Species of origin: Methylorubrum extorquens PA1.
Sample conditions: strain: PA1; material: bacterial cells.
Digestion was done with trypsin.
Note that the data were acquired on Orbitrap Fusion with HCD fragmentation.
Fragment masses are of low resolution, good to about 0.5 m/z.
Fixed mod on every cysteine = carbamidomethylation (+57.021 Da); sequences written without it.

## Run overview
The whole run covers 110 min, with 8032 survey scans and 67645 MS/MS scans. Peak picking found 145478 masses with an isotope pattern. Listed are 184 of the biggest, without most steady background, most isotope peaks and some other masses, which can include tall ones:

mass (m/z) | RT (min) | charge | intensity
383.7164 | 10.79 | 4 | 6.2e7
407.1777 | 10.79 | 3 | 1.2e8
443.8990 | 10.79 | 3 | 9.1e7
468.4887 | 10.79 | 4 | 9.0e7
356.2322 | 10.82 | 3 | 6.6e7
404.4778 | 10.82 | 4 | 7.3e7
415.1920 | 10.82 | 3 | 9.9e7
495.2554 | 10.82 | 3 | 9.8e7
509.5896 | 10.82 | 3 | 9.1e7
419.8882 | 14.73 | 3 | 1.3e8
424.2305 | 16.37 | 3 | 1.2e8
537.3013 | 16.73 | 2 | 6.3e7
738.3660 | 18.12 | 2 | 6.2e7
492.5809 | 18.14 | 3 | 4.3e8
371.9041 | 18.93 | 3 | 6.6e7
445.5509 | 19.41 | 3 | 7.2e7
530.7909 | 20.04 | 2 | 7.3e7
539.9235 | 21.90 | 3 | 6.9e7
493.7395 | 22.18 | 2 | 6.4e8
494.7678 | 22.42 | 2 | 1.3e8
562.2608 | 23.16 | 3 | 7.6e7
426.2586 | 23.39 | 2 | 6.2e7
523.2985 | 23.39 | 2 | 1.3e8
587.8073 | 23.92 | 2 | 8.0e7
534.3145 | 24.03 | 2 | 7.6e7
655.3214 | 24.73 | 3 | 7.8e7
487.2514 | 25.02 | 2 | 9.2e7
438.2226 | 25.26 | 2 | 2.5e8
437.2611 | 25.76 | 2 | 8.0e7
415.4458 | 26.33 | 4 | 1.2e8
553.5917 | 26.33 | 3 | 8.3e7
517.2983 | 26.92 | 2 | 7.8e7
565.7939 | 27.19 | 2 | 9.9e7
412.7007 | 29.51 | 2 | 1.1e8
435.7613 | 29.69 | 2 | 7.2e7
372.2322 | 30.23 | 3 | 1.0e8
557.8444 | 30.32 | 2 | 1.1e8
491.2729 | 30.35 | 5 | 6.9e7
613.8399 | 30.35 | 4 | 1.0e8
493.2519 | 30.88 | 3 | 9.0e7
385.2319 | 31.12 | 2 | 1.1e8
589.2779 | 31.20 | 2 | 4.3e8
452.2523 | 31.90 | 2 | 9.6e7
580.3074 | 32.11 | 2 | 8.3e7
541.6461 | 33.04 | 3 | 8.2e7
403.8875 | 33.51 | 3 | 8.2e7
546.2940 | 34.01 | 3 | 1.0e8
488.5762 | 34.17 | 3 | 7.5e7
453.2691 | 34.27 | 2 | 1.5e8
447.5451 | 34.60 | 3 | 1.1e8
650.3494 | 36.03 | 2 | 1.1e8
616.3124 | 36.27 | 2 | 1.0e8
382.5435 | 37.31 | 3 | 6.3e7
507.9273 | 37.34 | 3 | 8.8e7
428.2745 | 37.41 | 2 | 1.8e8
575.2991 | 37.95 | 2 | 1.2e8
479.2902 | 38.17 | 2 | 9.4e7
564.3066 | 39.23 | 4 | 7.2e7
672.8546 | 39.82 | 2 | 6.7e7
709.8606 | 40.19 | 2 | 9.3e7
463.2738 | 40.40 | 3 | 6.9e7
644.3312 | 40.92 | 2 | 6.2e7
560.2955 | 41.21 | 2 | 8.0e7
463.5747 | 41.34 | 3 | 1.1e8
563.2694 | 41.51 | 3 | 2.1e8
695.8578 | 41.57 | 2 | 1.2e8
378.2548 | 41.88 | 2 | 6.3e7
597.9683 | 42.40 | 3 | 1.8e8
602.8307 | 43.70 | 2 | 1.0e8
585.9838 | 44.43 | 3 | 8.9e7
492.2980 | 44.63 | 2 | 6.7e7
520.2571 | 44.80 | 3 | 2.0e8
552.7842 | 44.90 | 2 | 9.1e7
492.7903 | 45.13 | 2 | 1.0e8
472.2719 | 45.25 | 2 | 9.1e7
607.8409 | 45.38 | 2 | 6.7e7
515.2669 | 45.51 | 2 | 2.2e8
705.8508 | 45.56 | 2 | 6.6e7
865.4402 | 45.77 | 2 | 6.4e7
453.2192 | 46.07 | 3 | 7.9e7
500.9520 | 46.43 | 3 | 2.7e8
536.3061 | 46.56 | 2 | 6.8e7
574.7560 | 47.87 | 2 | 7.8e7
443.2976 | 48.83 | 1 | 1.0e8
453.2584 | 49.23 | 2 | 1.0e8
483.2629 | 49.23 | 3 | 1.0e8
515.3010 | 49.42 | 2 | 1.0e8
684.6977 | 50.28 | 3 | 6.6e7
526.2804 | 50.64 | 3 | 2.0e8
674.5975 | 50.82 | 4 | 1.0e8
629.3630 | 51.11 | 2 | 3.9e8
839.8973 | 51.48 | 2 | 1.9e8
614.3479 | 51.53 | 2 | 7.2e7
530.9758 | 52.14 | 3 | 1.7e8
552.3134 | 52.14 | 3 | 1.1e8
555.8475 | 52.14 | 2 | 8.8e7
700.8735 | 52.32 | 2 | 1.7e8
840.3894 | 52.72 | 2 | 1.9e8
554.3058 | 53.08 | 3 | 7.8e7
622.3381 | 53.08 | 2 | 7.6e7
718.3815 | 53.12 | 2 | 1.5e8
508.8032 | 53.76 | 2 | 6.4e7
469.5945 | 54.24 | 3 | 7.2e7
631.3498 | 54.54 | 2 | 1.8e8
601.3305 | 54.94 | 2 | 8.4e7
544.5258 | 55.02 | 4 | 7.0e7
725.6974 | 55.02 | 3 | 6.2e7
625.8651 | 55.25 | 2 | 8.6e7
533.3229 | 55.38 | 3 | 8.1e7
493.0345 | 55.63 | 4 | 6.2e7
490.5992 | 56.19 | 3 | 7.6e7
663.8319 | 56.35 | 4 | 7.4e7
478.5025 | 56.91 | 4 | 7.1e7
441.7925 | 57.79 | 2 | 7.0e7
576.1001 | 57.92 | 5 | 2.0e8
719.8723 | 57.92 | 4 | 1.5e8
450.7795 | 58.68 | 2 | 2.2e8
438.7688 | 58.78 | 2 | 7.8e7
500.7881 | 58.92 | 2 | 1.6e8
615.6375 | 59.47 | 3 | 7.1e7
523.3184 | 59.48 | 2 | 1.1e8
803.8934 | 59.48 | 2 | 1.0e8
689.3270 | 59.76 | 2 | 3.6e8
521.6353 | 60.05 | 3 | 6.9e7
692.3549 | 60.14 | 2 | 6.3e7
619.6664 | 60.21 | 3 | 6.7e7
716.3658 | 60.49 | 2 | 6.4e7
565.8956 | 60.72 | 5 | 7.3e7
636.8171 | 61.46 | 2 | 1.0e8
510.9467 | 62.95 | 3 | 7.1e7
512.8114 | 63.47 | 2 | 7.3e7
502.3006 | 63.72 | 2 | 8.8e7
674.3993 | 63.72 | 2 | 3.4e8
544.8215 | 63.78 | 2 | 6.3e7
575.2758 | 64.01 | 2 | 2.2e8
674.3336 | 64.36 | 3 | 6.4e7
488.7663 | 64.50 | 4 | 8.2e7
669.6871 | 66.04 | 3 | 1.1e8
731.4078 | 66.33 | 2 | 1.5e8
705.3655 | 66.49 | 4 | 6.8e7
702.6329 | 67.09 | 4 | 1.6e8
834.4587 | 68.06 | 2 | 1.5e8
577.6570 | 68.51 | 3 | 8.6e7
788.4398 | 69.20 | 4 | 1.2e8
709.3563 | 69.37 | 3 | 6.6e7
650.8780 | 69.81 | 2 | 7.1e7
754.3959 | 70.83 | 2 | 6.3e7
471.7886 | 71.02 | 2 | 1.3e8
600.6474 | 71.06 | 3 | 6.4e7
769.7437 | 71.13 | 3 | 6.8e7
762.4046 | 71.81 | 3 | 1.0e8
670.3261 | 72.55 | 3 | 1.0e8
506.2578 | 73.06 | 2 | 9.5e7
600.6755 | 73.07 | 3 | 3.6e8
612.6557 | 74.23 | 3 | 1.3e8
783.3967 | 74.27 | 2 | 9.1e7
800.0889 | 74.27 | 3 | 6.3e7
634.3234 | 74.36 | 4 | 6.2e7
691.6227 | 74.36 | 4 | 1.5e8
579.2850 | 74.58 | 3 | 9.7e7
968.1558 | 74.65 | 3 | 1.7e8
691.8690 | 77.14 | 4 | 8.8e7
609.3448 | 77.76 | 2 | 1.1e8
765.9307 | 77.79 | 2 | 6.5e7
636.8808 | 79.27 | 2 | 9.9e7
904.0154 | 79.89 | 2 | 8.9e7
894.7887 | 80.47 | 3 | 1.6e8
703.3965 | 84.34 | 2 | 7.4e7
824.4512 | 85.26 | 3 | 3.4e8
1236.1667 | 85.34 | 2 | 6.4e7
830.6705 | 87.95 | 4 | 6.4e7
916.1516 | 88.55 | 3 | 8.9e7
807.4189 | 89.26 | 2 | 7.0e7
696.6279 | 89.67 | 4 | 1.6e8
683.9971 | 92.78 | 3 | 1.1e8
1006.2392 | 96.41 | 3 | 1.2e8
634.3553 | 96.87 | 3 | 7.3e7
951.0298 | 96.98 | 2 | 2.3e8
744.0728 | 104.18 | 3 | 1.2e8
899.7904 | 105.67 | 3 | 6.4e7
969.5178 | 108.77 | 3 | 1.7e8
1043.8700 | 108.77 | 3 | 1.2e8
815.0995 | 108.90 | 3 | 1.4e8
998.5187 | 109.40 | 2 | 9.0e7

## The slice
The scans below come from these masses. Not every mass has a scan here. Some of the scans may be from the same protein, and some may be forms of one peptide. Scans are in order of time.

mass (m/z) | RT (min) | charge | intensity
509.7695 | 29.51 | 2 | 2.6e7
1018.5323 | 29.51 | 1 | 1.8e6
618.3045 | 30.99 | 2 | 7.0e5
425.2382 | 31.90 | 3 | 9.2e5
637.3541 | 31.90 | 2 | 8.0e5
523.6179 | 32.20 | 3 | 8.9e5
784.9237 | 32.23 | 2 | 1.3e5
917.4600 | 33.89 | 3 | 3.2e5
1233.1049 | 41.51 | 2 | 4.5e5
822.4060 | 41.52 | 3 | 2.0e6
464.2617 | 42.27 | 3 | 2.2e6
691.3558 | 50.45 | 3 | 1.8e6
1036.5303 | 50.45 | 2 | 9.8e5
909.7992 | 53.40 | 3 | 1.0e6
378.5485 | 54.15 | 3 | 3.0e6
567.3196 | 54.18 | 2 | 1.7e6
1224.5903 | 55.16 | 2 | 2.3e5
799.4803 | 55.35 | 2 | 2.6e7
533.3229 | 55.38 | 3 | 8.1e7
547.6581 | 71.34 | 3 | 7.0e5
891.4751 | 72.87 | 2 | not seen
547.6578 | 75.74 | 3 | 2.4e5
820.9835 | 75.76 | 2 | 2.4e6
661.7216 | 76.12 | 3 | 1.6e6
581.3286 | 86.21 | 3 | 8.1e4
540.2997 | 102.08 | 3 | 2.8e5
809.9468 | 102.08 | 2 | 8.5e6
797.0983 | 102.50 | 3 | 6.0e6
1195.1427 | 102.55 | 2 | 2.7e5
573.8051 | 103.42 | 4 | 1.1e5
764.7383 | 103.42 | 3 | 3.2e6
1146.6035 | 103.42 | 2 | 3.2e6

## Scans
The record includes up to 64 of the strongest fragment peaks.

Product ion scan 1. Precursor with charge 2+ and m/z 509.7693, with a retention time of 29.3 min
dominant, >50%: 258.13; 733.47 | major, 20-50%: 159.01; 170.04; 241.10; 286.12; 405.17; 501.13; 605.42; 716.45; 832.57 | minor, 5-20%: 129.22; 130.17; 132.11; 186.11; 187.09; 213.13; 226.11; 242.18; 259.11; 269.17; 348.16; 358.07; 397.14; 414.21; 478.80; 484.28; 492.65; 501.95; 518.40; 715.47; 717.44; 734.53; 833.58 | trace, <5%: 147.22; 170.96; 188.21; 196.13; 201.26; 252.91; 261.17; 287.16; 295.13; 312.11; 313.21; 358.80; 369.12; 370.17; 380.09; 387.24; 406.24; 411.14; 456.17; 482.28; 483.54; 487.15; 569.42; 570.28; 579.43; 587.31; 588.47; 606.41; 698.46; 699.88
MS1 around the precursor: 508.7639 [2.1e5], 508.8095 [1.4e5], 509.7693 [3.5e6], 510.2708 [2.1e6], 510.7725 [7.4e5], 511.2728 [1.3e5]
Marked peaks: y1+ at 147.22; y2+ at 261.17; y4+ at 405.17; y5+ at 518.40; y6+ at 605.42; y7+ at 733.47; y8+ at 832.57; b2+ at 286.12; b3+ at 414.21; y1-H2O+ at 129.22; y1-NH3+ at 130.17; y4-H2O+ at 387.24; y6-H2O+ at 587.31; y7-H2O+ at 715.47; y7-NH3+ at 716.45; b2-NH3+ at 269.17; b4-NH3+ at 484.28; a2+ at 258.13; p-H2O++ at 501.13; y4+ M+1 at 406.24; y6+ M+1 at 606.41; y7-NH3+ M+1 at 717.44; y7+ M+1 at 734.53; y8+ M+1 at 833.58
Proposed peptides:
* WVQSLGSNK (almost certain)
Source protein: Putative aliphatic sulfonates-binding protein (KEC54_01430, A0AAX3WFX3, Methylorubrum extorquens)

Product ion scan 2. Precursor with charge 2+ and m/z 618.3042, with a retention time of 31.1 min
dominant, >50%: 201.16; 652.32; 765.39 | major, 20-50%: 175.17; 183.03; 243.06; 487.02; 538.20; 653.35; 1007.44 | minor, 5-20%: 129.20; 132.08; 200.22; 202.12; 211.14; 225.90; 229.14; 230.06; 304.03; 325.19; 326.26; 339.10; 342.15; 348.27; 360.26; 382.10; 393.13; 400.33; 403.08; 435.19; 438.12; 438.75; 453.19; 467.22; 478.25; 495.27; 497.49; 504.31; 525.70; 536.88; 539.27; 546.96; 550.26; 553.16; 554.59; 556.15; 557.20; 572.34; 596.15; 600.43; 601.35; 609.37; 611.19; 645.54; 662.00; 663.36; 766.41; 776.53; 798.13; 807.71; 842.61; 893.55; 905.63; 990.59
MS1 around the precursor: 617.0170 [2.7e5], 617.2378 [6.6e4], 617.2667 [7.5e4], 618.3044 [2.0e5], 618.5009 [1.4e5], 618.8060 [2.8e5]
Marked peaks: y1+ at 175.17; y2+ at 304.03; y3+ at 467.22; y4+ at 538.20; y5+ at 652.32; y6+ at 765.39; y7+ at 893.55; y8+ at 1007.44; y8++ at 504.31; b2+ at 229.14; y8-NH3+ at 990.59; b2-H2O+ at 211.14; b3-H2O+ at 325.19; b4-H2O+ at 453.19; a2+ at 201.16; p-H2O++ at 609.37; y4+ M+1 at 539.27; y5+ M+1 at 653.35; y6+ M+1 at 766.41
Proposed peptides:
* EVNQINAYER (almost certain)
Source protein: Membrane protein insertase YidC (yidC, A9W590, Methylorubrum extorquens)

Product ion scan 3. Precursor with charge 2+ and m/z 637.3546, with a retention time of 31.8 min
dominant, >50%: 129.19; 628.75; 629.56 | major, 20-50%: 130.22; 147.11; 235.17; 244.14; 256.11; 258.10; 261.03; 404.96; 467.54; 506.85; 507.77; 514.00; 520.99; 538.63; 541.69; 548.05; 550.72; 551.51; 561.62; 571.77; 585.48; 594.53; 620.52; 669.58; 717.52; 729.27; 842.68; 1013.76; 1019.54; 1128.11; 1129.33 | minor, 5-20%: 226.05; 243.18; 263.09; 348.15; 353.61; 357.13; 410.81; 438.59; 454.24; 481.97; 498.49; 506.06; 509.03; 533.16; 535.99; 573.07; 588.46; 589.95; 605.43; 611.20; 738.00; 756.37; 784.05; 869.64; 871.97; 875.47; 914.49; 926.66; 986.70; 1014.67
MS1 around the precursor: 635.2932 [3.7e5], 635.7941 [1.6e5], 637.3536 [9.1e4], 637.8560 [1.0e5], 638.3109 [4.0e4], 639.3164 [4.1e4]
Against scan 1, the neutral mass is about 255.17 Da heavier. Recurring here: that scan's y1+, y2+ and y6+. Moved by the same mass: that scan's b3+ to 669.58 (b5+ here).
Marked peaks: y1+ at 147.11; y2+ at 261.03; y3+ at 348.15; y6+ at 605.43; b2+ at 256.11; b5+ at 669.58; b6+ at 756.37; b7+ at 869.64; b8+ at 926.66; y1-H2O+ at 129.19; y2-H2O+ at 243.18; y2-NH3+ at 244.14; p-H2O++ at 628.75
Proposed peptides:
* VRWVQSLGSNK (almost certain)
Source protein: Putative aliphatic sulfonates-binding protein (KEC54_01430, A0AAX3WFX3, Methylorubrum extorquens)

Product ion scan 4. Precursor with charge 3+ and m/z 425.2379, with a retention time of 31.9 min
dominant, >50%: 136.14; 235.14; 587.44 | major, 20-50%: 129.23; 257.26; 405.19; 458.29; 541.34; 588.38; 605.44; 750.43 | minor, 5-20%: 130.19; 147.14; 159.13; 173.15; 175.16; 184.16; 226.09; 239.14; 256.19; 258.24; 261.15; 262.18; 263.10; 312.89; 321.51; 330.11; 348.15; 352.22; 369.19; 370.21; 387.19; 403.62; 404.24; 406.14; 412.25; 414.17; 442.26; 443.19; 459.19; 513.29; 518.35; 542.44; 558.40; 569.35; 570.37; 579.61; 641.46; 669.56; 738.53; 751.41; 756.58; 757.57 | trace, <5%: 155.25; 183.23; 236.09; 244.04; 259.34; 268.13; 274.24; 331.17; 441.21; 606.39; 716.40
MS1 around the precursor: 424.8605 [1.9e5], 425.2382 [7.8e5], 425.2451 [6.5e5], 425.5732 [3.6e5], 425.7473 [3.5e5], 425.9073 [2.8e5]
Same neutral mass as scan 3, in a different charge state and at about the same time. Recurring here: that scan's b2+, y1+, y2+, y3+ and y6+.
Marked peaks: y1+ at 147.14; y2+ at 261.15; y3+ at 348.15; y4+ at 405.19; y5+ at 518.35; y6+ at 605.44; b2+ at 256.19; b3+ at 442.26; b4+ at 541.34; y4-H2O+ at 387.19; y7-NH3+ at 716.40; b2-NH3+ at 239.14; W immonium at 159.13; y4+ M+1 at 406.14; b3+ M+1 at 443.19; b4+ M+1 at 542.44; y6+ M+1 at 606.39
Proposed peptides:
* VRWVQSLGSNK (almost certain)
Source protein: Putative aliphatic sulfonates-binding protein (KEC54_01430, A0AAX3WFX3, Methylorubrum extorquens)

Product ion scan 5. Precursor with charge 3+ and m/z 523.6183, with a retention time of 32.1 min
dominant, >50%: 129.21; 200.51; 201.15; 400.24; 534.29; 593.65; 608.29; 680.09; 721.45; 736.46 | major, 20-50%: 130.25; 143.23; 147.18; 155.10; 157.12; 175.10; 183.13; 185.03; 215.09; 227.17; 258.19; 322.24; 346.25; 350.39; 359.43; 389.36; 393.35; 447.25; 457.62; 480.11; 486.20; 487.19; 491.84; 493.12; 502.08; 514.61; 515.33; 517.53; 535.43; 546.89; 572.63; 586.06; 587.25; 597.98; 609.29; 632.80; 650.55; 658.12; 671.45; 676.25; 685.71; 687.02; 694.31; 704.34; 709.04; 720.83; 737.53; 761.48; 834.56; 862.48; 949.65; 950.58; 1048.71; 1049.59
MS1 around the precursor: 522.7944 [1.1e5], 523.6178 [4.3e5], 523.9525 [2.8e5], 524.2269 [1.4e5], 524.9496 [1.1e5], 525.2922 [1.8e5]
Marked peaks: y1+ at 147.18; y3+ at 346.25; y4+ at 447.25; y5+ at 534.29; y7+ at 704.34; y8+ at 761.48; y9+ at 862.48; y10+ at 949.65; y11+ at 1048.71; y12++ at 593.65; y14++ at 685.71; y14+++ at 457.62; y15++ at 720.83; b2+ at 129.21; y5+ M+1 at 535.43
Proposed peptides:
* GAAAIHVSTGGLSTAQK (almost certain)
Source protein: Putative NADH:flavin oxidoreductase/NADH oxidase (TK0001_3627, A0A2N9ASC7, Methylorubrum extorquens)

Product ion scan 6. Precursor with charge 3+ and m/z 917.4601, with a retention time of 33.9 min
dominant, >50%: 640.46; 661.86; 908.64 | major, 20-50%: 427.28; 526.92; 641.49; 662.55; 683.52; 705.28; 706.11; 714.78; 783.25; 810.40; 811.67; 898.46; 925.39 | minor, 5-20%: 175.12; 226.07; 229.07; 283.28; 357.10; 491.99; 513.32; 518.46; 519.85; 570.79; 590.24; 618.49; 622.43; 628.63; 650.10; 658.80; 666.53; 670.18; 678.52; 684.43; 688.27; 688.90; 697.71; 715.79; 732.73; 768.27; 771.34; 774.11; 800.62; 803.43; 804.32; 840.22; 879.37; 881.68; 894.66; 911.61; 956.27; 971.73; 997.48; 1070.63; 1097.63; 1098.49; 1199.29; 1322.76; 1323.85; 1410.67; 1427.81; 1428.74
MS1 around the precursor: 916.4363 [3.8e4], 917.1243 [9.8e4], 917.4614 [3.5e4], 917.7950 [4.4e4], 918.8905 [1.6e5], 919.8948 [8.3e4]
Marked peaks: y1+ at 175.12; y6+ at 640.46; y8+ at 810.40; y9+ at 925.39; y11+ at 1097.63; y13+ at 1322.76; y13++ at 661.86; y14++ at 697.71; b6+ at 683.52; b8+ at 898.46; b10+ at 1070.63; b14+ at 1427.81; b14++ at 714.78; y6-H2O+ at 622.43; y6+ M+1 at 641.49; y11+ M+1 at 1098.49; y13+ M+1 at 1323.85
Proposed peptides:
* QRQAAQSQTAQTGAPQTADGIPSPSPR as its M+1 isotope (highly likely)
Source protein: Membrane protein insertase YidC (yidC, A9W590, Methylorubrum extorquens)

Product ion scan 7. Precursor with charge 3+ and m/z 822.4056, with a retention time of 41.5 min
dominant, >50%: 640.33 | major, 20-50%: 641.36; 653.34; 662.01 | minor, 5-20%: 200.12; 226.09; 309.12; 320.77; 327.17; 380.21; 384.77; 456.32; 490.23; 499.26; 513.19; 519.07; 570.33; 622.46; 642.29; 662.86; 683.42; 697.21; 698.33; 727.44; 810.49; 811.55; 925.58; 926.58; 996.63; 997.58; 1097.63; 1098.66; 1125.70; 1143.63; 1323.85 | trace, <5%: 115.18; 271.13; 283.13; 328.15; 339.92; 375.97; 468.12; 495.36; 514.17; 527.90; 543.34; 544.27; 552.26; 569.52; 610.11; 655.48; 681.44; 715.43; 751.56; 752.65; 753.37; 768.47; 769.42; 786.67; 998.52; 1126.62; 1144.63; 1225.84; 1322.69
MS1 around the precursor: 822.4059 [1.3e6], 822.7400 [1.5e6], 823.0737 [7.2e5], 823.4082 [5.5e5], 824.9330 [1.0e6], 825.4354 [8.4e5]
Marked peaks: y4+ at 456.32; y5+ at 543.34; y6+ at 640.33; y6++ at 320.77; y8+ at 810.49; y9+ at 925.58; y11+ at 1097.63; y13+ at 1322.69; y13++ at 662.01; b2+ at 200.12; b3+ at 271.13; b7+ at 715.43; b12+ at 1143.63; y6-H2O+ at 622.46; b8-H2O+ at 768.47; b8-NH3+ at 769.42; b10-H2O+ at 997.58; y6+ M+1 at 641.36; y8+ M+1 at 811.55; y11+ M+1 at 1098.66; b12+ M+1 at 1144.63
Proposed peptides:
* QAAQSQTAQTGAPQTADGIPSPSPR (almost certain)
Source protein: Membrane protein insertase YidC (yidC, A9W590, Methylorubrum extorquens)

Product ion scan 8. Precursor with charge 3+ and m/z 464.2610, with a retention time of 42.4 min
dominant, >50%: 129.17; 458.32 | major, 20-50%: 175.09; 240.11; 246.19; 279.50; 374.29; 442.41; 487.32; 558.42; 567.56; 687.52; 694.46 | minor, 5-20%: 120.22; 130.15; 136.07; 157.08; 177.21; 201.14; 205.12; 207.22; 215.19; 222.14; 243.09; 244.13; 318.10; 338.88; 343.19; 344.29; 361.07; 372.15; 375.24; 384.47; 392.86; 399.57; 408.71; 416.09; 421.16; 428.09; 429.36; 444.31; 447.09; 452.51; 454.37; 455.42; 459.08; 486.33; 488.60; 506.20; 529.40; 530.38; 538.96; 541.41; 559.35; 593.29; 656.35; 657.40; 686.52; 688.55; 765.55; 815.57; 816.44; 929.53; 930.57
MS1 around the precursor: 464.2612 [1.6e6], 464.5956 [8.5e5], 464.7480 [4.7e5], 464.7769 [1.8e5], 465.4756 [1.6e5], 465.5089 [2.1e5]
Marked peaks: y1+ at 175.09; y2+ at 246.19; y3+ at 374.29; y4+ at 487.32; y5+ at 558.42; y6+ at 687.52; y7+ at 816.44; y8+ at 929.53; y9++ at 538.96; y10++ at 567.56; y1-H2O+ at 157.08; y5-NH3+ at 541.41; p-H2O+++ at 458.32; F immonium at 120.22; y3+ M+1 at 375.24; y5+ M+1 at 559.35; y6+ M+1 at 688.55
Proposed peptides:
* EKGFLEEALKAR (almost certain)
Source protein: Putative aliphatic sulfonates-binding protein (KEC54_01430, A0AAX3WFX3, Methylorubrum extorquens)

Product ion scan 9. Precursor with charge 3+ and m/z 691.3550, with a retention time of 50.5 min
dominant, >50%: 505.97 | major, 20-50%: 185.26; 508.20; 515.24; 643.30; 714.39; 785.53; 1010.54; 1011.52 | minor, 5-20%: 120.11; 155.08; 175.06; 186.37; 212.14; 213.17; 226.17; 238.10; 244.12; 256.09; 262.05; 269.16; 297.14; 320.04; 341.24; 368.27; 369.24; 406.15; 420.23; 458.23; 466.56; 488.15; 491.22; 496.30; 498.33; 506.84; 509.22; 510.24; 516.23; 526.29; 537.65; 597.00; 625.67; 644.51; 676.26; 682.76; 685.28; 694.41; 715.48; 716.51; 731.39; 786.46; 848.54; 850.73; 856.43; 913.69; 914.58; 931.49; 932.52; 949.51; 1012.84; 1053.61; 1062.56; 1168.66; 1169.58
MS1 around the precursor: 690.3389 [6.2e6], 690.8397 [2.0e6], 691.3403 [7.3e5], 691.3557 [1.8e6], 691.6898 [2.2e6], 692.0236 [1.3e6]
Marked peaks: y1+ at 175.06; y2+ at 262.05; y4+ at 458.23; y5+ at 515.24; y6+ at 643.30; y7+ at 714.39; y8+ at 785.53; y10+ at 913.69; y11+ at 1010.54; y11++ at 505.97; b3+ at 244.12; b4+ at 341.24; b6+ at 526.29; b8+ at 694.41; b10+ at 848.54; b12+ at 1062.56; b3-H2O+ at 226.17; b6-H2O+ at 508.20; b8-H2O+ at 676.26; b11-H2O+ at 931.49; y5+ M+1 at 516.23; y8+ M+1 at 786.46; y11+ M+1 at 1011.52
Proposed peptides:
* EGGPNAPAPGTLPGAAAQGPVSR (almost certain)
Source protein: Membrane protein insertase YidC (yidC, A9W590, Methylorubrum extorquens)

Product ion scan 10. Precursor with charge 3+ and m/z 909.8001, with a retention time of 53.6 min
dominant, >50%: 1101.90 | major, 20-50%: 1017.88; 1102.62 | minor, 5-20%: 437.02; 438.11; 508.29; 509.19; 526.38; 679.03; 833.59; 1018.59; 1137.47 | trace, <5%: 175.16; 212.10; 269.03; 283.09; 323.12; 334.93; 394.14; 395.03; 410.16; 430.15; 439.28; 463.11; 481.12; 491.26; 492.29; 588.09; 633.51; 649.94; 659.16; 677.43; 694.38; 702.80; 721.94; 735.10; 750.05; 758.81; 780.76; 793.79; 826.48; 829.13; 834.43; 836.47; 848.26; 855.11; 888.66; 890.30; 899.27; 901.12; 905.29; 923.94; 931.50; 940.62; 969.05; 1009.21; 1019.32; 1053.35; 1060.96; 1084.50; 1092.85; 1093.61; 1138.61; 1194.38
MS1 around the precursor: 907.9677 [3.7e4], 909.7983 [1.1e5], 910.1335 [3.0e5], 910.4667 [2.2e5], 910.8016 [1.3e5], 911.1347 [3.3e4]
Relative to scan 9, the neutral mass is about 655.34 Da heavier. Recurring here: scan 9's b6+ and b10+. Moved by the same mass, divided by the ion's charge: scan 9's y11++ to 833.59 (y17++ here).
Marked peaks: y14+++ at 481.12; y17++ at 833.59; y18++ at 890.30; y21++ at 1017.88; y21+++ at 679.03; y22++ at 1053.35; y23++ at 1101.90; y24++ at 1137.47; b6+ at 526.38; b10+ at 848.26; b5-NH3+ at 438.11; b6-H2O+ at 508.29; b23-H2O++ at 1018.59; b5-NH3+ M+1 at 439.28
Proposed peptides:
* EGGPNAPAPGTLPGAAAQGPVSREDALAR (highly likely)
Source protein: Membrane protein insertase YidC (yidC, A9W590, Methylorubrum extorquens)

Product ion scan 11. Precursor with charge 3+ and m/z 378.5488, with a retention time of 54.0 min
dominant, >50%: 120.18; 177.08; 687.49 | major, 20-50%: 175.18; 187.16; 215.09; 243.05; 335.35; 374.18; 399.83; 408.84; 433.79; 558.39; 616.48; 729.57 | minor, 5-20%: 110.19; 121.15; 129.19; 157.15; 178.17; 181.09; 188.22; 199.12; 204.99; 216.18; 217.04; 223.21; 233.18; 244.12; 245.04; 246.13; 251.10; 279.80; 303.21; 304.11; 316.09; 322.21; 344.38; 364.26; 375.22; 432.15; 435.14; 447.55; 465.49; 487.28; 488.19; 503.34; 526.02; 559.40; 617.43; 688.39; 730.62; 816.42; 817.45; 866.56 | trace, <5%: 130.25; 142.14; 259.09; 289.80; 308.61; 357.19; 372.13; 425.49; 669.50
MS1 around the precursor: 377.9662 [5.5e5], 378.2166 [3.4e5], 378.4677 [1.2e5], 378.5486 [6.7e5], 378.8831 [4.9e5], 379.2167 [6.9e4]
Relative to scan 8, the neutral mass is about 257.14 Da lighter. The peaks in common include scan 8's y1+, y2+, y3+, y4+, y5+, y6+ and y7+.
Marked peaks: y1+ at 175.18; y2+ at 246.13; y3+ at 374.18; y4+ at 487.28; y5+ at 558.39; y6+ at 687.49; y6++ at 344.38; y7+ at 816.42; y7++ at 408.84; y8++ at 465.49; b2+ at 204.99; y1-H2O+ at 157.15; y3-NH3+ at 357.19; y6-H2O++ at 335.35; y7-H2O++ at 399.83; a2+ at 177.08; y5+++ or b2-H2O+ at 187.16; y5++ or b5-H2O++ at 279.80; F immonium at 120.18; y3+ M+1 at 375.22; y4+ M+1 at 488.19; y5+ M+1 at 559.40; y6+ M+1 at 688.39
Proposed peptides:
* GFLEEALKAR (almost certain)
Source protein: Putative aliphatic sulfonates-binding protein (KEC54_01430, A0AAX3WFX3, Methylorubrum extorquens)

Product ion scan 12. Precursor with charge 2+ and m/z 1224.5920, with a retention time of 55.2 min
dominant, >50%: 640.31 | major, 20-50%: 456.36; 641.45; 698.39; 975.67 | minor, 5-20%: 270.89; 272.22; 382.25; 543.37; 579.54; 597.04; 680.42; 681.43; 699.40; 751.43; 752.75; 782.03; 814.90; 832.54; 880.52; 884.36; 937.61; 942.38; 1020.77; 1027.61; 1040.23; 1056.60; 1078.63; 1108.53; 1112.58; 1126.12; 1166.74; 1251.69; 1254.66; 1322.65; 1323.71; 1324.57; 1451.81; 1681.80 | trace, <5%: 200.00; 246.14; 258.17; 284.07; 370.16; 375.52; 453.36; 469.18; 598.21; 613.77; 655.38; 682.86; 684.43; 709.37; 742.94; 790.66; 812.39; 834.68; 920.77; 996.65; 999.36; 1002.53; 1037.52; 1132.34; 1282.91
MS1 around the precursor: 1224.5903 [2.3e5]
Compared with scan 7, the neutral mass is about 17.03 Da lighter. The peaks in common include that scan's y4+, y5+, y6+ and y13+. Shifted by that mass: scan 7's b7+ to 698.39.
Marked peaks: y2+ at 272.22; y4+ at 456.36; y5+ at 543.37; y6+ at 640.31; y10+ at 996.65; y13+ at 1322.65; b4+ at 382.25; b5+ at 469.18; b7+ at 698.39; b7-H2O+ at 680.42; b8-H2O+ at 751.43; b9-NH3+ at 880.52; b11-H2O+ at 1037.52; b12-H2O+ at 1108.53; a11+ at 1027.61; a14+ at 1323.71; y6+ M+1 at 641.45; b7+ M+1 at 699.40
Proposed peptides:
* [Gln->pyro-Glu]-QAAQSQTAQTGAPQTADGIPSPSPR (highly likely)
Source protein: Membrane protein insertase YidC (yidC, A9W590, Methylorubrum extorquens)

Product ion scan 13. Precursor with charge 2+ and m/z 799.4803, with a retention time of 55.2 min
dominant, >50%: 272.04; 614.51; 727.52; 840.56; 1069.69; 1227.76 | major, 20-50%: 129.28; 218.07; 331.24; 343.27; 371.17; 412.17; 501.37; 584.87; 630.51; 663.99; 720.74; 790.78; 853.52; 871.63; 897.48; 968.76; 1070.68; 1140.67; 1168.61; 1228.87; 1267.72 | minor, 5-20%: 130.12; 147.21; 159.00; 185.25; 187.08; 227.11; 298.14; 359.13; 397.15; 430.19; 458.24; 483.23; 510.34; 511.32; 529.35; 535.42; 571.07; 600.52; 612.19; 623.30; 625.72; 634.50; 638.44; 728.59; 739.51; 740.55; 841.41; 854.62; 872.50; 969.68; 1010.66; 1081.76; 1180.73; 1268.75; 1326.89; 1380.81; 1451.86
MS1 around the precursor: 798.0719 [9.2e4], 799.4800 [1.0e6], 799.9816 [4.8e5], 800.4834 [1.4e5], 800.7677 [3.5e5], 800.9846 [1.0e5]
Marked peaks: y1+ at 147.21; y2+ at 218.07; y3+ at 331.24; y5+ at 501.37; y7+ at 727.52; y8+ at 840.56; y9+ at 968.76; y10+ at 1069.69; y10++ at 535.42; y11+ at 1140.67; y11++ at 571.07; y12+ at 1227.76; y12++ at 614.51; y13+ at 1326.89; y13++ at 663.99; y14++ at 720.74; b2+ at 159.00; b3+ at 272.04; b4+ at 371.17; b5+ at 458.24; b6+ at 529.35; b9+ at 871.63; b12+ at 1168.61; b12++ at 584.87; b13+ at 1267.72; b13++ at 634.50; b14+ at 1380.81; b15+ at 1451.86; y5-H2O+ at 483.23; b6-H2O+ at 511.32; b8-H2O+ at 740.55; b9-H2O+ at 853.52; a4+ at 343.27; y4+ or a5+ at 430.19; y6+ or b7+ at 630.51; p-H2O++ at 790.78; y7+ M+1 at 728.59; y8+ M+1 at 841.41; b9-H2O+ M+1 at 854.62; b9+ M+1 at 872.50; y9+ M+1 at 969.68; y10+ M+1 at 1070.68; y12+ M+1 at 1228.87; b13+ M+1 at 1268.75
Proposed peptides:
* SALVSATKLPEAVIAK (almost certain)
Source protein: a variant or close relative of Putative aliphatic sulfonates-binding protein (KEC54_01430, A0AAX3WFX3, Methylorubrum extorquens)

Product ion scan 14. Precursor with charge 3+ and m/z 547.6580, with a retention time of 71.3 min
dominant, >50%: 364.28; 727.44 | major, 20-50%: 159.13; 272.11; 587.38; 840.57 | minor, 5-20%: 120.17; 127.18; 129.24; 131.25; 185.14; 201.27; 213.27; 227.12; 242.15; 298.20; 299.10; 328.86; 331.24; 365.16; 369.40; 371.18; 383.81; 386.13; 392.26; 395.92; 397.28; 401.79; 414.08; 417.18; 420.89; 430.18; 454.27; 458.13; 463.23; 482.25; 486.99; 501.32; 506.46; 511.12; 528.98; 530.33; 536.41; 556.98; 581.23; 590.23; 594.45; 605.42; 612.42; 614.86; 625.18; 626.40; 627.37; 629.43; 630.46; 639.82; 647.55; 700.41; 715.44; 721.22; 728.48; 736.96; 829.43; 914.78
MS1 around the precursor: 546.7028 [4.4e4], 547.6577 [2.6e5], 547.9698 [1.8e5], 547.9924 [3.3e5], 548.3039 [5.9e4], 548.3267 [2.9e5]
Marked peaks: nothing assigned
Proposed peptides: unknown

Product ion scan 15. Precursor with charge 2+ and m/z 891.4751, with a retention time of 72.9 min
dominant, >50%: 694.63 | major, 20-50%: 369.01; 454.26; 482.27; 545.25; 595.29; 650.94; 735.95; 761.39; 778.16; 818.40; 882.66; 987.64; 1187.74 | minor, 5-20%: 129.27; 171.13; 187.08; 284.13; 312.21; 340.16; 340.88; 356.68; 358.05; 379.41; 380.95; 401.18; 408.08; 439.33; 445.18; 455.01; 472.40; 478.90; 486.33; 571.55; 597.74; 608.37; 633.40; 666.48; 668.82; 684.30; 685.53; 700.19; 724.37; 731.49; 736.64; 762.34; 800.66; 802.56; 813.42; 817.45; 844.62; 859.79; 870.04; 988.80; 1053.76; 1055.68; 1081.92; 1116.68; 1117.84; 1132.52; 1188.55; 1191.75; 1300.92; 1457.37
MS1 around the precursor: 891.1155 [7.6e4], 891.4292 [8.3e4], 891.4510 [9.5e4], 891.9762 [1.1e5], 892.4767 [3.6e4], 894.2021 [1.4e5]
Marked peaks: y5+ at 545.25; y7+ at 731.49; y8+ at 802.56; y10+ at 987.64; y11+ at 1116.68; y12+ at 1187.74; y13+ at 1300.92; y13++ at 650.94; y15++ at 735.95; y16++ at 800.66; b3+ at 312.21; b4+ at 369.01; b5+ at 482.27; b6+ at 595.29; b7+ at 666.48; a3+ at 284.13; a5+ at 454.26; p-H2O++ at 882.66; y10+ M+1 at 988.80; y12+ M+1 at 1188.55
Proposed peptides:
* [Gln->pyro-Glu]-QAEGILAEGKADAVSLAR (almost certain)
Source protein: Putative NADH:flavin oxidoreductase/NADH oxidase (TK0001_3627, A0A2N9ASC7, Methylorubrum extorquens)

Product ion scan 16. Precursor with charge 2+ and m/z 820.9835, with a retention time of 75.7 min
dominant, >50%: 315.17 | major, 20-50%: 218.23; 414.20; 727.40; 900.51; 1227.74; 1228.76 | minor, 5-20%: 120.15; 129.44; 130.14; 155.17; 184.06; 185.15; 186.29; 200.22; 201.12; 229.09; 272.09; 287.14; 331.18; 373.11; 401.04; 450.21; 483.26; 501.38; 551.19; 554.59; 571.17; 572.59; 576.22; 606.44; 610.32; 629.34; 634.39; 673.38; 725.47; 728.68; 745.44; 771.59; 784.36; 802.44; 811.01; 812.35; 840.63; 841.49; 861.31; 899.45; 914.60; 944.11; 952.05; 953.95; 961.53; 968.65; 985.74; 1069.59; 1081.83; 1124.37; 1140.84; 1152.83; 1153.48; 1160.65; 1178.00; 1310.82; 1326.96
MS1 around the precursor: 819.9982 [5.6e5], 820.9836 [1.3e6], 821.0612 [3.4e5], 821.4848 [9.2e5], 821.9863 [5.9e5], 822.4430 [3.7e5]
Against scan 13, this peptide measures about 43.01 Da heavier. The peaks in common include scan 13's y2+, y3+, y7+, y8+, y9+, y10+, y12+ and y13+. Shifted by that mass: scan 13's b3+ to 315.17, b4+ to 414.20, b6+ to 572.59, b9+ to 914.60, b13+ to 1310.82.
Marked peaks: y2+ at 218.23; y3+ at 331.18; y7+ at 727.40; y8+ at 840.63; y9+ at 968.65; y10+ at 1069.59; y12+ at 1227.74; y13+ at 1326.96; b3+ at 315.17; b4+ at 414.20; b6+ at 572.59; b7+ at 673.38; b9+ at 914.60; b13+ at 1310.82; y1-NH3+ at 130.14; y2-H2O+ at 200.22; b2-H2O+ at 184.06; a3+ at 287.14; b5-H2O+ or y5-H2O+ at 483.26; b5+ or y5+ at 501.38; y11++ or b11++ at 571.17; y11+ or b11+ at 1140.84; p-H2O++ at 812.35; y8+ M+1 at 841.49; y12+ M+1 at 1228.76
Proposed peptides:
* [Carbamyl]-SALVSATKLPEAVIAK (highly likely)
Source protein: a variant or close relative of Putative aliphatic sulfonates-binding protein (KEC54_01430, A0AAX3WFX3, Methylorubrum extorquens)

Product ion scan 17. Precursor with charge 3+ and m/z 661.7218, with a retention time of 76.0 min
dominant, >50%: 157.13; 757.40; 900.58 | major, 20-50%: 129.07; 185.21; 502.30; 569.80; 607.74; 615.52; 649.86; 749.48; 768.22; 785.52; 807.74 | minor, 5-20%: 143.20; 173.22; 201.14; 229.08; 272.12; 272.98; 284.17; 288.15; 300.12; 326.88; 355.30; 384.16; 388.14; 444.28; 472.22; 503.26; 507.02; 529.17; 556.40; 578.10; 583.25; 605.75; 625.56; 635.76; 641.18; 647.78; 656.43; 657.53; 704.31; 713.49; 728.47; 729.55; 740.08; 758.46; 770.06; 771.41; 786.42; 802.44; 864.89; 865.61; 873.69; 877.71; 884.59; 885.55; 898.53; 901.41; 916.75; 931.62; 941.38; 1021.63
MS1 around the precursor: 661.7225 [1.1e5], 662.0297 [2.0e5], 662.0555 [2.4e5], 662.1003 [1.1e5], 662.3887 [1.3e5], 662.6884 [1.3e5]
Marked peaks: y2+ at 272.12; y4+ at 502.30; y5+ at 615.52; y6+ at 728.47; y7+ at 785.52; y8+ at 884.59; y15++ at 771.41; b7+ at 713.49; y1-H2O+ or b3++ at 157.13; y4+ M+1 at 503.26; y7+ M+1 at 786.42
Proposed peptides:
* IKAETGLTTIAVGLITEPR (almost certain)
Source protein: Putative NADH:flavin oxidoreductase/NADH oxidase (TK0001_3627, A0A2N9ASC7, Methylorubrum extorquens)

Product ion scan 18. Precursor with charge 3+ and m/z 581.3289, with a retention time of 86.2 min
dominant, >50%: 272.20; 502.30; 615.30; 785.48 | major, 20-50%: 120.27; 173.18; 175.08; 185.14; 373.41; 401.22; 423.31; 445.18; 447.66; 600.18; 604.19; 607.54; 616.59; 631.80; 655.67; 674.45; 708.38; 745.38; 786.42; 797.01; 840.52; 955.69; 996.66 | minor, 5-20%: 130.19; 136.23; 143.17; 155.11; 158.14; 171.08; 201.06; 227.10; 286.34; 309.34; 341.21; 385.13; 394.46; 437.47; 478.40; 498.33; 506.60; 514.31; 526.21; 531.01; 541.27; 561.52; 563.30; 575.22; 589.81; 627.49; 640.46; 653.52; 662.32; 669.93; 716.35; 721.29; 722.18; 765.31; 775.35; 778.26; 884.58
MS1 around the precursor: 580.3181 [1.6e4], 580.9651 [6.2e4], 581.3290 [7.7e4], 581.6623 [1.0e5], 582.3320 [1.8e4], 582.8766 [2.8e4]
Relative to scan 17, this peptide measures about 241.18 Da lighter. Recurring here: that scan's y2+, y4+, y5+, y7+ and y8+.
Marked peaks: y1+ at 175.08; y2+ at 272.20; y3+ at 401.22; y4+ at 502.30; y5+ at 615.30; y7+ at 785.48; y8+ at 884.58; y9+ at 955.69; y9++ at 478.40; y14++ at 721.29; b7+ at 674.45; b8++ at 394.46; y1-NH3+ at 158.14; b4-H2O+ at 341.21; b9-H2O+ at 840.52; a2+ at 173.18; y7+ M+1 at 786.42
Proposed peptides:
* AETGLTTIAVGLITEPR (almost certain)
Source protein: Putative NADH:flavin oxidoreductase/NADH oxidase (TK0001_3627, A0A2N9ASC7, Methylorubrum extorquens)

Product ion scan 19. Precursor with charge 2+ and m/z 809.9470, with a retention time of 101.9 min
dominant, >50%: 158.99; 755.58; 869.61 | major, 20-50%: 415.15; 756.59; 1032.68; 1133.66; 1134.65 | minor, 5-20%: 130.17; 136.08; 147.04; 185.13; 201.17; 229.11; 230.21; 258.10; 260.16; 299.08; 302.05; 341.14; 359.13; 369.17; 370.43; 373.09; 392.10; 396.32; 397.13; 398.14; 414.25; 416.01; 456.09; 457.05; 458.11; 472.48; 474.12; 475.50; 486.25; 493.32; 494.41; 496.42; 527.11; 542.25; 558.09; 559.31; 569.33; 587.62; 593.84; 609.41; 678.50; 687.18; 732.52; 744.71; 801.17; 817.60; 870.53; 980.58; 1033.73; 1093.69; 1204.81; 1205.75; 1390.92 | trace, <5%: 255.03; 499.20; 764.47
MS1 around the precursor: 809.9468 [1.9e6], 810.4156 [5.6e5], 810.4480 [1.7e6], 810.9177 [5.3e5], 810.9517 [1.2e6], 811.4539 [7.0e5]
Marked peaks: y1+ at 147.04; y2+ at 260.16; y3+ at 359.13; y4+ at 472.48; y7+ at 755.58; y8+ at 869.61; y9+ at 1032.68; y10+ at 1133.66; y11+ at 1204.81; y12+ at 1390.92; b2+ at 229.11; b3+ at 415.15; b4+ at 486.25; y1-NH3+ at 130.17; y3-H2O+ at 341.14; y5-NH3+ at 542.25; y11-H2O++ at 593.84; b3-H2O+ at 397.13; b5-H2O+ at 569.33; b6-H2O+ at 732.52; a2+ at 201.17; a4+ at 458.11; y5+ or a5+ at 559.31; p-H2O++ at 801.17; Y immonium at 136.08; W immonium at 158.99; b3-H2O+ M+1 at 398.14; b3+ M+1 at 416.01; y7+ M+1 at 756.59; y8+ M+1 at 870.53; y9+ M+1 at 1033.73; y10+ M+1 at 1134.65; y11+ M+1 at 1205.75
Proposed peptides:
* LDWATYNPVSLVLK (almost certain)
Source protein: Putative aliphatic sulfonates-binding protein (KEC54_01430, A0AAX3WFX3, Methylorubrum extorquens)

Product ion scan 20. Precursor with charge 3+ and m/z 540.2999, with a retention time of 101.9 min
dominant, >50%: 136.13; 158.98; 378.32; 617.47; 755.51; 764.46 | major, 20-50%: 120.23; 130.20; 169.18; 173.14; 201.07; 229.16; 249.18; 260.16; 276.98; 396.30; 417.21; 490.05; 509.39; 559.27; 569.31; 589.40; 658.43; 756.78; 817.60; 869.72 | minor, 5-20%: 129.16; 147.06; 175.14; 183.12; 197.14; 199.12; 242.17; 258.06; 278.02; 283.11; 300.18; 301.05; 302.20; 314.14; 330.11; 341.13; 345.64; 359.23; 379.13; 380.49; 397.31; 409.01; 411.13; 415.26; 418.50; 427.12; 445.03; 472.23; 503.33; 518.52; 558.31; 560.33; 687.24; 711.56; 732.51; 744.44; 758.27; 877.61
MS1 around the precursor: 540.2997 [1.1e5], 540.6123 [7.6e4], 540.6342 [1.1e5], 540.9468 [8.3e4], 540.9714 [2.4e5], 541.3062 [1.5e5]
Same neutral mass as scan 19, at another charge and at about the same time. The peaks in common include that scan's b2+, b3+, y1+, y2+, y3+ and y7+.
Marked peaks: y1+ at 147.06; y2+ at 260.16; y3+ at 359.23; y5+ at 559.27; y6+ at 658.43; y7+ at 755.51; y7++ at 378.32; b2+ at 229.16; b3+ at 415.26; y2-H2O+ at 242.17; b5-H2O+ at 569.31; a2+ at 201.07; y4+ or b8-H2O++ at 472.23; Y immonium at 136.13; W immonium at 158.98; y5+ M+1 at 560.33
Proposed peptides:
* LDWATYNPVSLVLK (almost certain)
Source protein: Putative aliphatic sulfonates-binding protein (KEC54_01430, A0AAX3WFX3, Methylorubrum extorquens)

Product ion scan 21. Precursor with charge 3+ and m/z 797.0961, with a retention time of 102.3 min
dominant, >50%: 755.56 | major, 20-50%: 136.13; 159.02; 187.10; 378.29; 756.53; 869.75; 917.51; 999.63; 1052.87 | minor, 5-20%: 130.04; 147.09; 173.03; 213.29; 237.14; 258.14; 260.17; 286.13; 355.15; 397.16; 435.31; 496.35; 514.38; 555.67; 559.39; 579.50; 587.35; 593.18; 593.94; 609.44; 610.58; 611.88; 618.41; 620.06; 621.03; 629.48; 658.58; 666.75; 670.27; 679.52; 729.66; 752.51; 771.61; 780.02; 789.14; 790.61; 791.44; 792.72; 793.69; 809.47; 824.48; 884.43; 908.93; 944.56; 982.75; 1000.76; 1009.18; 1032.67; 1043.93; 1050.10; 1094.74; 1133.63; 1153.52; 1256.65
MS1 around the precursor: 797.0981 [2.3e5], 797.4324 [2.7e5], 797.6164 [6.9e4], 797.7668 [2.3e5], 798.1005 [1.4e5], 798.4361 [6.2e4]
Relative to scan 19, this peptide measures about 770.39 Da heavier. Recurring here: scan 19's y1+, y2+, y7+, y9+ and y10+. Shifted by that mass: that scan's b2+ to 999.63 (b9+ here), b4+ to 1256.65 (b11+ here).
Marked peaks: y1+ at 147.09; y2+ at 260.17; y5+ at 559.39; y6+ at 658.58; y7+ at 755.56; y7++ at 378.29; y8++ at 435.31; y9+ at 1032.67; y10+ at 1133.63; y16++ at 944.56; y17++ at 1009.18; y18++ at 1052.87; b2+ at 187.10; b3+ at 286.13; b8+ at 884.43; b9+ at 999.63; b11+ at 1256.65; b12++ at 679.52; b11-H2O++ at 620.06; a3+ at 258.14; a6+ at 587.35; Y immonium at 136.13; y7+ M+1 at 756.53; b9+ M+1 at 1000.76
Proposed peptides:
* ADVSEIRLDWATYNPVSLVLK (almost certain)
Source protein: Putative aliphatic sulfonates-binding protein (KEC54_01430, A0AAX3WFX3, Methylorubrum extorquens)

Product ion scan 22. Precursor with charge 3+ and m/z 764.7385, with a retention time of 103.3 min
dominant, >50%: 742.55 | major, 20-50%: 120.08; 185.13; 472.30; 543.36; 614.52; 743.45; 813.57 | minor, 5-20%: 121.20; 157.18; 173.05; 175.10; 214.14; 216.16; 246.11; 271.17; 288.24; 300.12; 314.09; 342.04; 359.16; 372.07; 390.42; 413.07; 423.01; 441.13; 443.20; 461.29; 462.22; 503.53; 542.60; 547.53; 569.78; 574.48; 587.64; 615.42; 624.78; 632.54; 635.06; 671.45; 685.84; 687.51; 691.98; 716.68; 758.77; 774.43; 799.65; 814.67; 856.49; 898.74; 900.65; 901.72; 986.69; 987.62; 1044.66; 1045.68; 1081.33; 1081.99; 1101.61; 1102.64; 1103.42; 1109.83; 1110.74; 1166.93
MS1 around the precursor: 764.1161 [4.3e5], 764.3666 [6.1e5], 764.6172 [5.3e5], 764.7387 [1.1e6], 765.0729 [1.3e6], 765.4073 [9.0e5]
Marked peaks: y1+ at 175.10; y2+ at 246.11; y3+ at 359.16; y4+ at 472.30; y5+ at 543.36; y6+ at 614.52; y8+ at 742.55; y8++ at 372.07; y9+ at 813.57; y10+ at 900.65; y12+ at 1044.66; b2+ at 185.13; b3+ at 314.09; b4+ at 461.29; b5+ at 574.48; b10+ at 986.69; b11+ at 1101.61; y13-H2O++ at 587.64; y22-H2O++ at 1045.68; b4-H2O+ at 443.20; b6-NH3+ at 671.45; b9-NH3+ at 856.49; a2+ or y1-H2O+ at 157.18; p-H2O+++ at 758.77; F immonium at 120.08; y6+ M+1 at 615.42; y8+ M+1 at 743.45; y9+ M+1 at 814.67; b11+ M+1 at 1102.64
Proposed peptides:
* ALEFLNGGAIDFGSSAGAAALLAR (almost certain)
Source protein: Putative aliphatic sulfonates-binding protein (KEC54_01430, A0AAX3WFX3, Methylorubrum extorquens)

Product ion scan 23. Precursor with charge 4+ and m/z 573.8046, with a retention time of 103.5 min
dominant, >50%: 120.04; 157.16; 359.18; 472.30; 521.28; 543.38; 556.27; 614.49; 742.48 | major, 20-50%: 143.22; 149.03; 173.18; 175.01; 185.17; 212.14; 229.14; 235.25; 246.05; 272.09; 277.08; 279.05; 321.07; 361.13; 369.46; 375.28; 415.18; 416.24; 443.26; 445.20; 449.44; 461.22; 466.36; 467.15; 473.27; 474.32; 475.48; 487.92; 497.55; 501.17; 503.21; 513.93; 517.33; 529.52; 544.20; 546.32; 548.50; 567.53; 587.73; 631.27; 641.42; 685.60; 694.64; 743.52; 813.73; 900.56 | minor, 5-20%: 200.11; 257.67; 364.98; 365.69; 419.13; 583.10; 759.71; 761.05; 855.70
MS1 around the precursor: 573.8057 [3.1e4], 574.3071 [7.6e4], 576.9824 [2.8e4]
Same neutral mass as scan 22, at another charge and at about the same time. Shared peaks include scan 22's y1+, y2+, y3+, y4+, y5+, y6+, y8+ and y10+.
Marked peaks: y1+ at 175.01; y2+ at 246.05; y3+ at 359.18; y4+ at 472.30; y5+ at 543.38; y6+ at 614.49; y7+ at 685.60; y8+ at 742.48; y10+ at 900.56; b2+ at 185.17; b4+ at 461.22; y2-NH3+ at 229.14; b4-H2O+ at 443.26; b5-H2O+ at 556.27; a2+ or y1-H2O+ at 157.16; F immonium at 120.04; y4+ M+1 at 473.27; y5+ M+1 at 544.20; y8+ M+1 at 743.52
Proposed peptides:
* ALEFLNGGAIDFGSSAGAAALLAR (almost certain)
Source protein: Putative aliphatic sulfonates-binding protein (KEC54_01430, A0AAX3WFX3, Methylorubrum extorquens)

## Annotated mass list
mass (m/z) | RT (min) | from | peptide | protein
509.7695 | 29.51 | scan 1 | WVQSLGSNK | Putative aliphatic sulfonates-binding protein (A0AAX3WFX3)
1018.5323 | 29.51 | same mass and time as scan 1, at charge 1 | WVQSLGSNK | Putative aliphatic sulfonates-binding protein (A0AAX3WFX3)
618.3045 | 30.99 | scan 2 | EVNQINAYER | yidC
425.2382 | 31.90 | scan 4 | VRWVQSLGSNK | Putative aliphatic sulfonates-binding protein (A0AAX3WFX3)
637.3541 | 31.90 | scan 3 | VRWVQSLGSNK | Putative aliphatic sulfonates-binding protein (A0AAX3WFX3)
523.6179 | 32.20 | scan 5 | GAAAIHVSTGGLSTAQK | Putative NADH:flavin oxidoreductase/NADH oxidase (A0A2N9ASC7)
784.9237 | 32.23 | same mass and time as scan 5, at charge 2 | GAAAIHVSTGGLSTAQK | Putative NADH:flavin oxidoreductase/NADH oxidase (A0A2N9ASC7)
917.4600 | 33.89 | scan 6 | QRQAAQSQTAQTGAPQTADGIPSPSPR as its M+1 isotope | yidC
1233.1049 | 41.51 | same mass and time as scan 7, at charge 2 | QAAQSQTAQTGAPQTADGIPSPSPR | yidC
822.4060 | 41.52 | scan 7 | QAAQSQTAQTGAPQTADGIPSPSPR | yidC
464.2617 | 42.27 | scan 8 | EKGFLEEALKAR | Putative aliphatic sulfonates-binding protein (A0AAX3WFX3)
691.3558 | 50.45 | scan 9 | EGGPNAPAPGTLPGAAAQGPVSR | yidC
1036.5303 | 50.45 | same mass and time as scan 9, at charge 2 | EGGPNAPAPGTLPGAAAQGPVSR | yidC
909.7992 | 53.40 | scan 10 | EGGPNAPAPGTLPGAAAQGPVSREDALAR | yidC
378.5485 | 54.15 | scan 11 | GFLEEALKAR | Putative aliphatic sulfonates-binding protein (A0AAX3WFX3)
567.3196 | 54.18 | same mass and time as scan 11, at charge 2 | GFLEEALKAR | Putative aliphatic sulfonates-binding protein (A0AAX3WFX3)
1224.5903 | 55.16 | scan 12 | [Gln->pyro-Glu]-QAAQSQTAQTGAPQTADGIPSPSPR | yidC
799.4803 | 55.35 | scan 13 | SALVSATKLPEAVIAK | a variant or close relative of Putative aliphatic sulfonates-binding protein (A0AAX3WFX3)
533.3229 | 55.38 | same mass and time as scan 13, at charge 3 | SALVSATKLPEAVIAK | a variant or close relative of Putative aliphatic sulfonates-binding protein (A0AAX3WFX3)
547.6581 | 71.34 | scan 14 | not assigned | -
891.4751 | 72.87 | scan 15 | [Gln->pyro-Glu]-QAEGILAEGKADAVSLAR | Putative NADH:flavin oxidoreductase/NADH oxidase (A0A2N9ASC7)
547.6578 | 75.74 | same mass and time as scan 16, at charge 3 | [Carbamyl]-SALVSATKLPEAVIAK | a variant or close relative of Putative aliphatic sulfonates-binding protein (A0AAX3WFX3)
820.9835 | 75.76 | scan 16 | [Carbamyl]-SALVSATKLPEAVIAK | a variant or close relative of Putative aliphatic sulfonates-binding protein (A0AAX3WFX3)
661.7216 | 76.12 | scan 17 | IKAETGLTTIAVGLITEPR | Putative NADH:flavin oxidoreductase/NADH oxidase (A0A2N9ASC7)
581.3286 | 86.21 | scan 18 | AETGLTTIAVGLITEPR | Putative NADH:flavin oxidoreductase/NADH oxidase (A0A2N9ASC7)
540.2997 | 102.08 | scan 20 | LDWATYNPVSLVLK | Putative aliphatic sulfonates-binding protein (A0AAX3WFX3)
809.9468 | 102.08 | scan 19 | LDWATYNPVSLVLK | Putative aliphatic sulfonates-binding protein (A0AAX3WFX3)
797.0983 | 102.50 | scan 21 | ADVSEIRLDWATYNPVSLVLK | Putative aliphatic sulfonates-binding protein (A0AAX3WFX3)
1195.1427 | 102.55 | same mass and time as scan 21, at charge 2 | ADVSEIRLDWATYNPVSLVLK | Putative aliphatic sulfonates-binding protein (A0AAX3WFX3)
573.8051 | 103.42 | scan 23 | ALEFLNGGAIDFGSSAGAAALLAR | Putative aliphatic sulfonates-binding protein (A0AAX3WFX3)
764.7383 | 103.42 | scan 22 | ALEFLNGGAIDFGSSAGAAALLAR | Putative aliphatic sulfonates-binding protein (A0AAX3WFX3)
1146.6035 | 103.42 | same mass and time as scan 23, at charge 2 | ALEFLNGGAIDFGSSAGAAALLAR | Putative aliphatic sulfonates-binding protein (A0AAX3WFX3)

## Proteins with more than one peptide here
- Scans 1, 3, 4, 8, 11, 13, 16, 19, 20, 21, 22 and 23: 8 peptides of Putative aliphatic sulfonates-binding protein (KEC54_01430, A0AAX3WFX3, Methylorubrum extorquens) or of its close relatives.
- Scans 2, 6, 7, 9, 10 and 12: 5 peptides of Membrane protein insertase YidC (yidC, A9W590, Methylorubrum extorquens). These scans cover residues 34-89 and 344-353 of its 616 residues.
- Scans 5, 15, 17 and 18: 4 peptides of Putative NADH:flavin oxidoreductase/NADH oxidase (TK0001_3627, A0A2N9ASC7, Methylorubrum extorquens). These scans cover residues 259-275 and 290-326 of its 372 residues.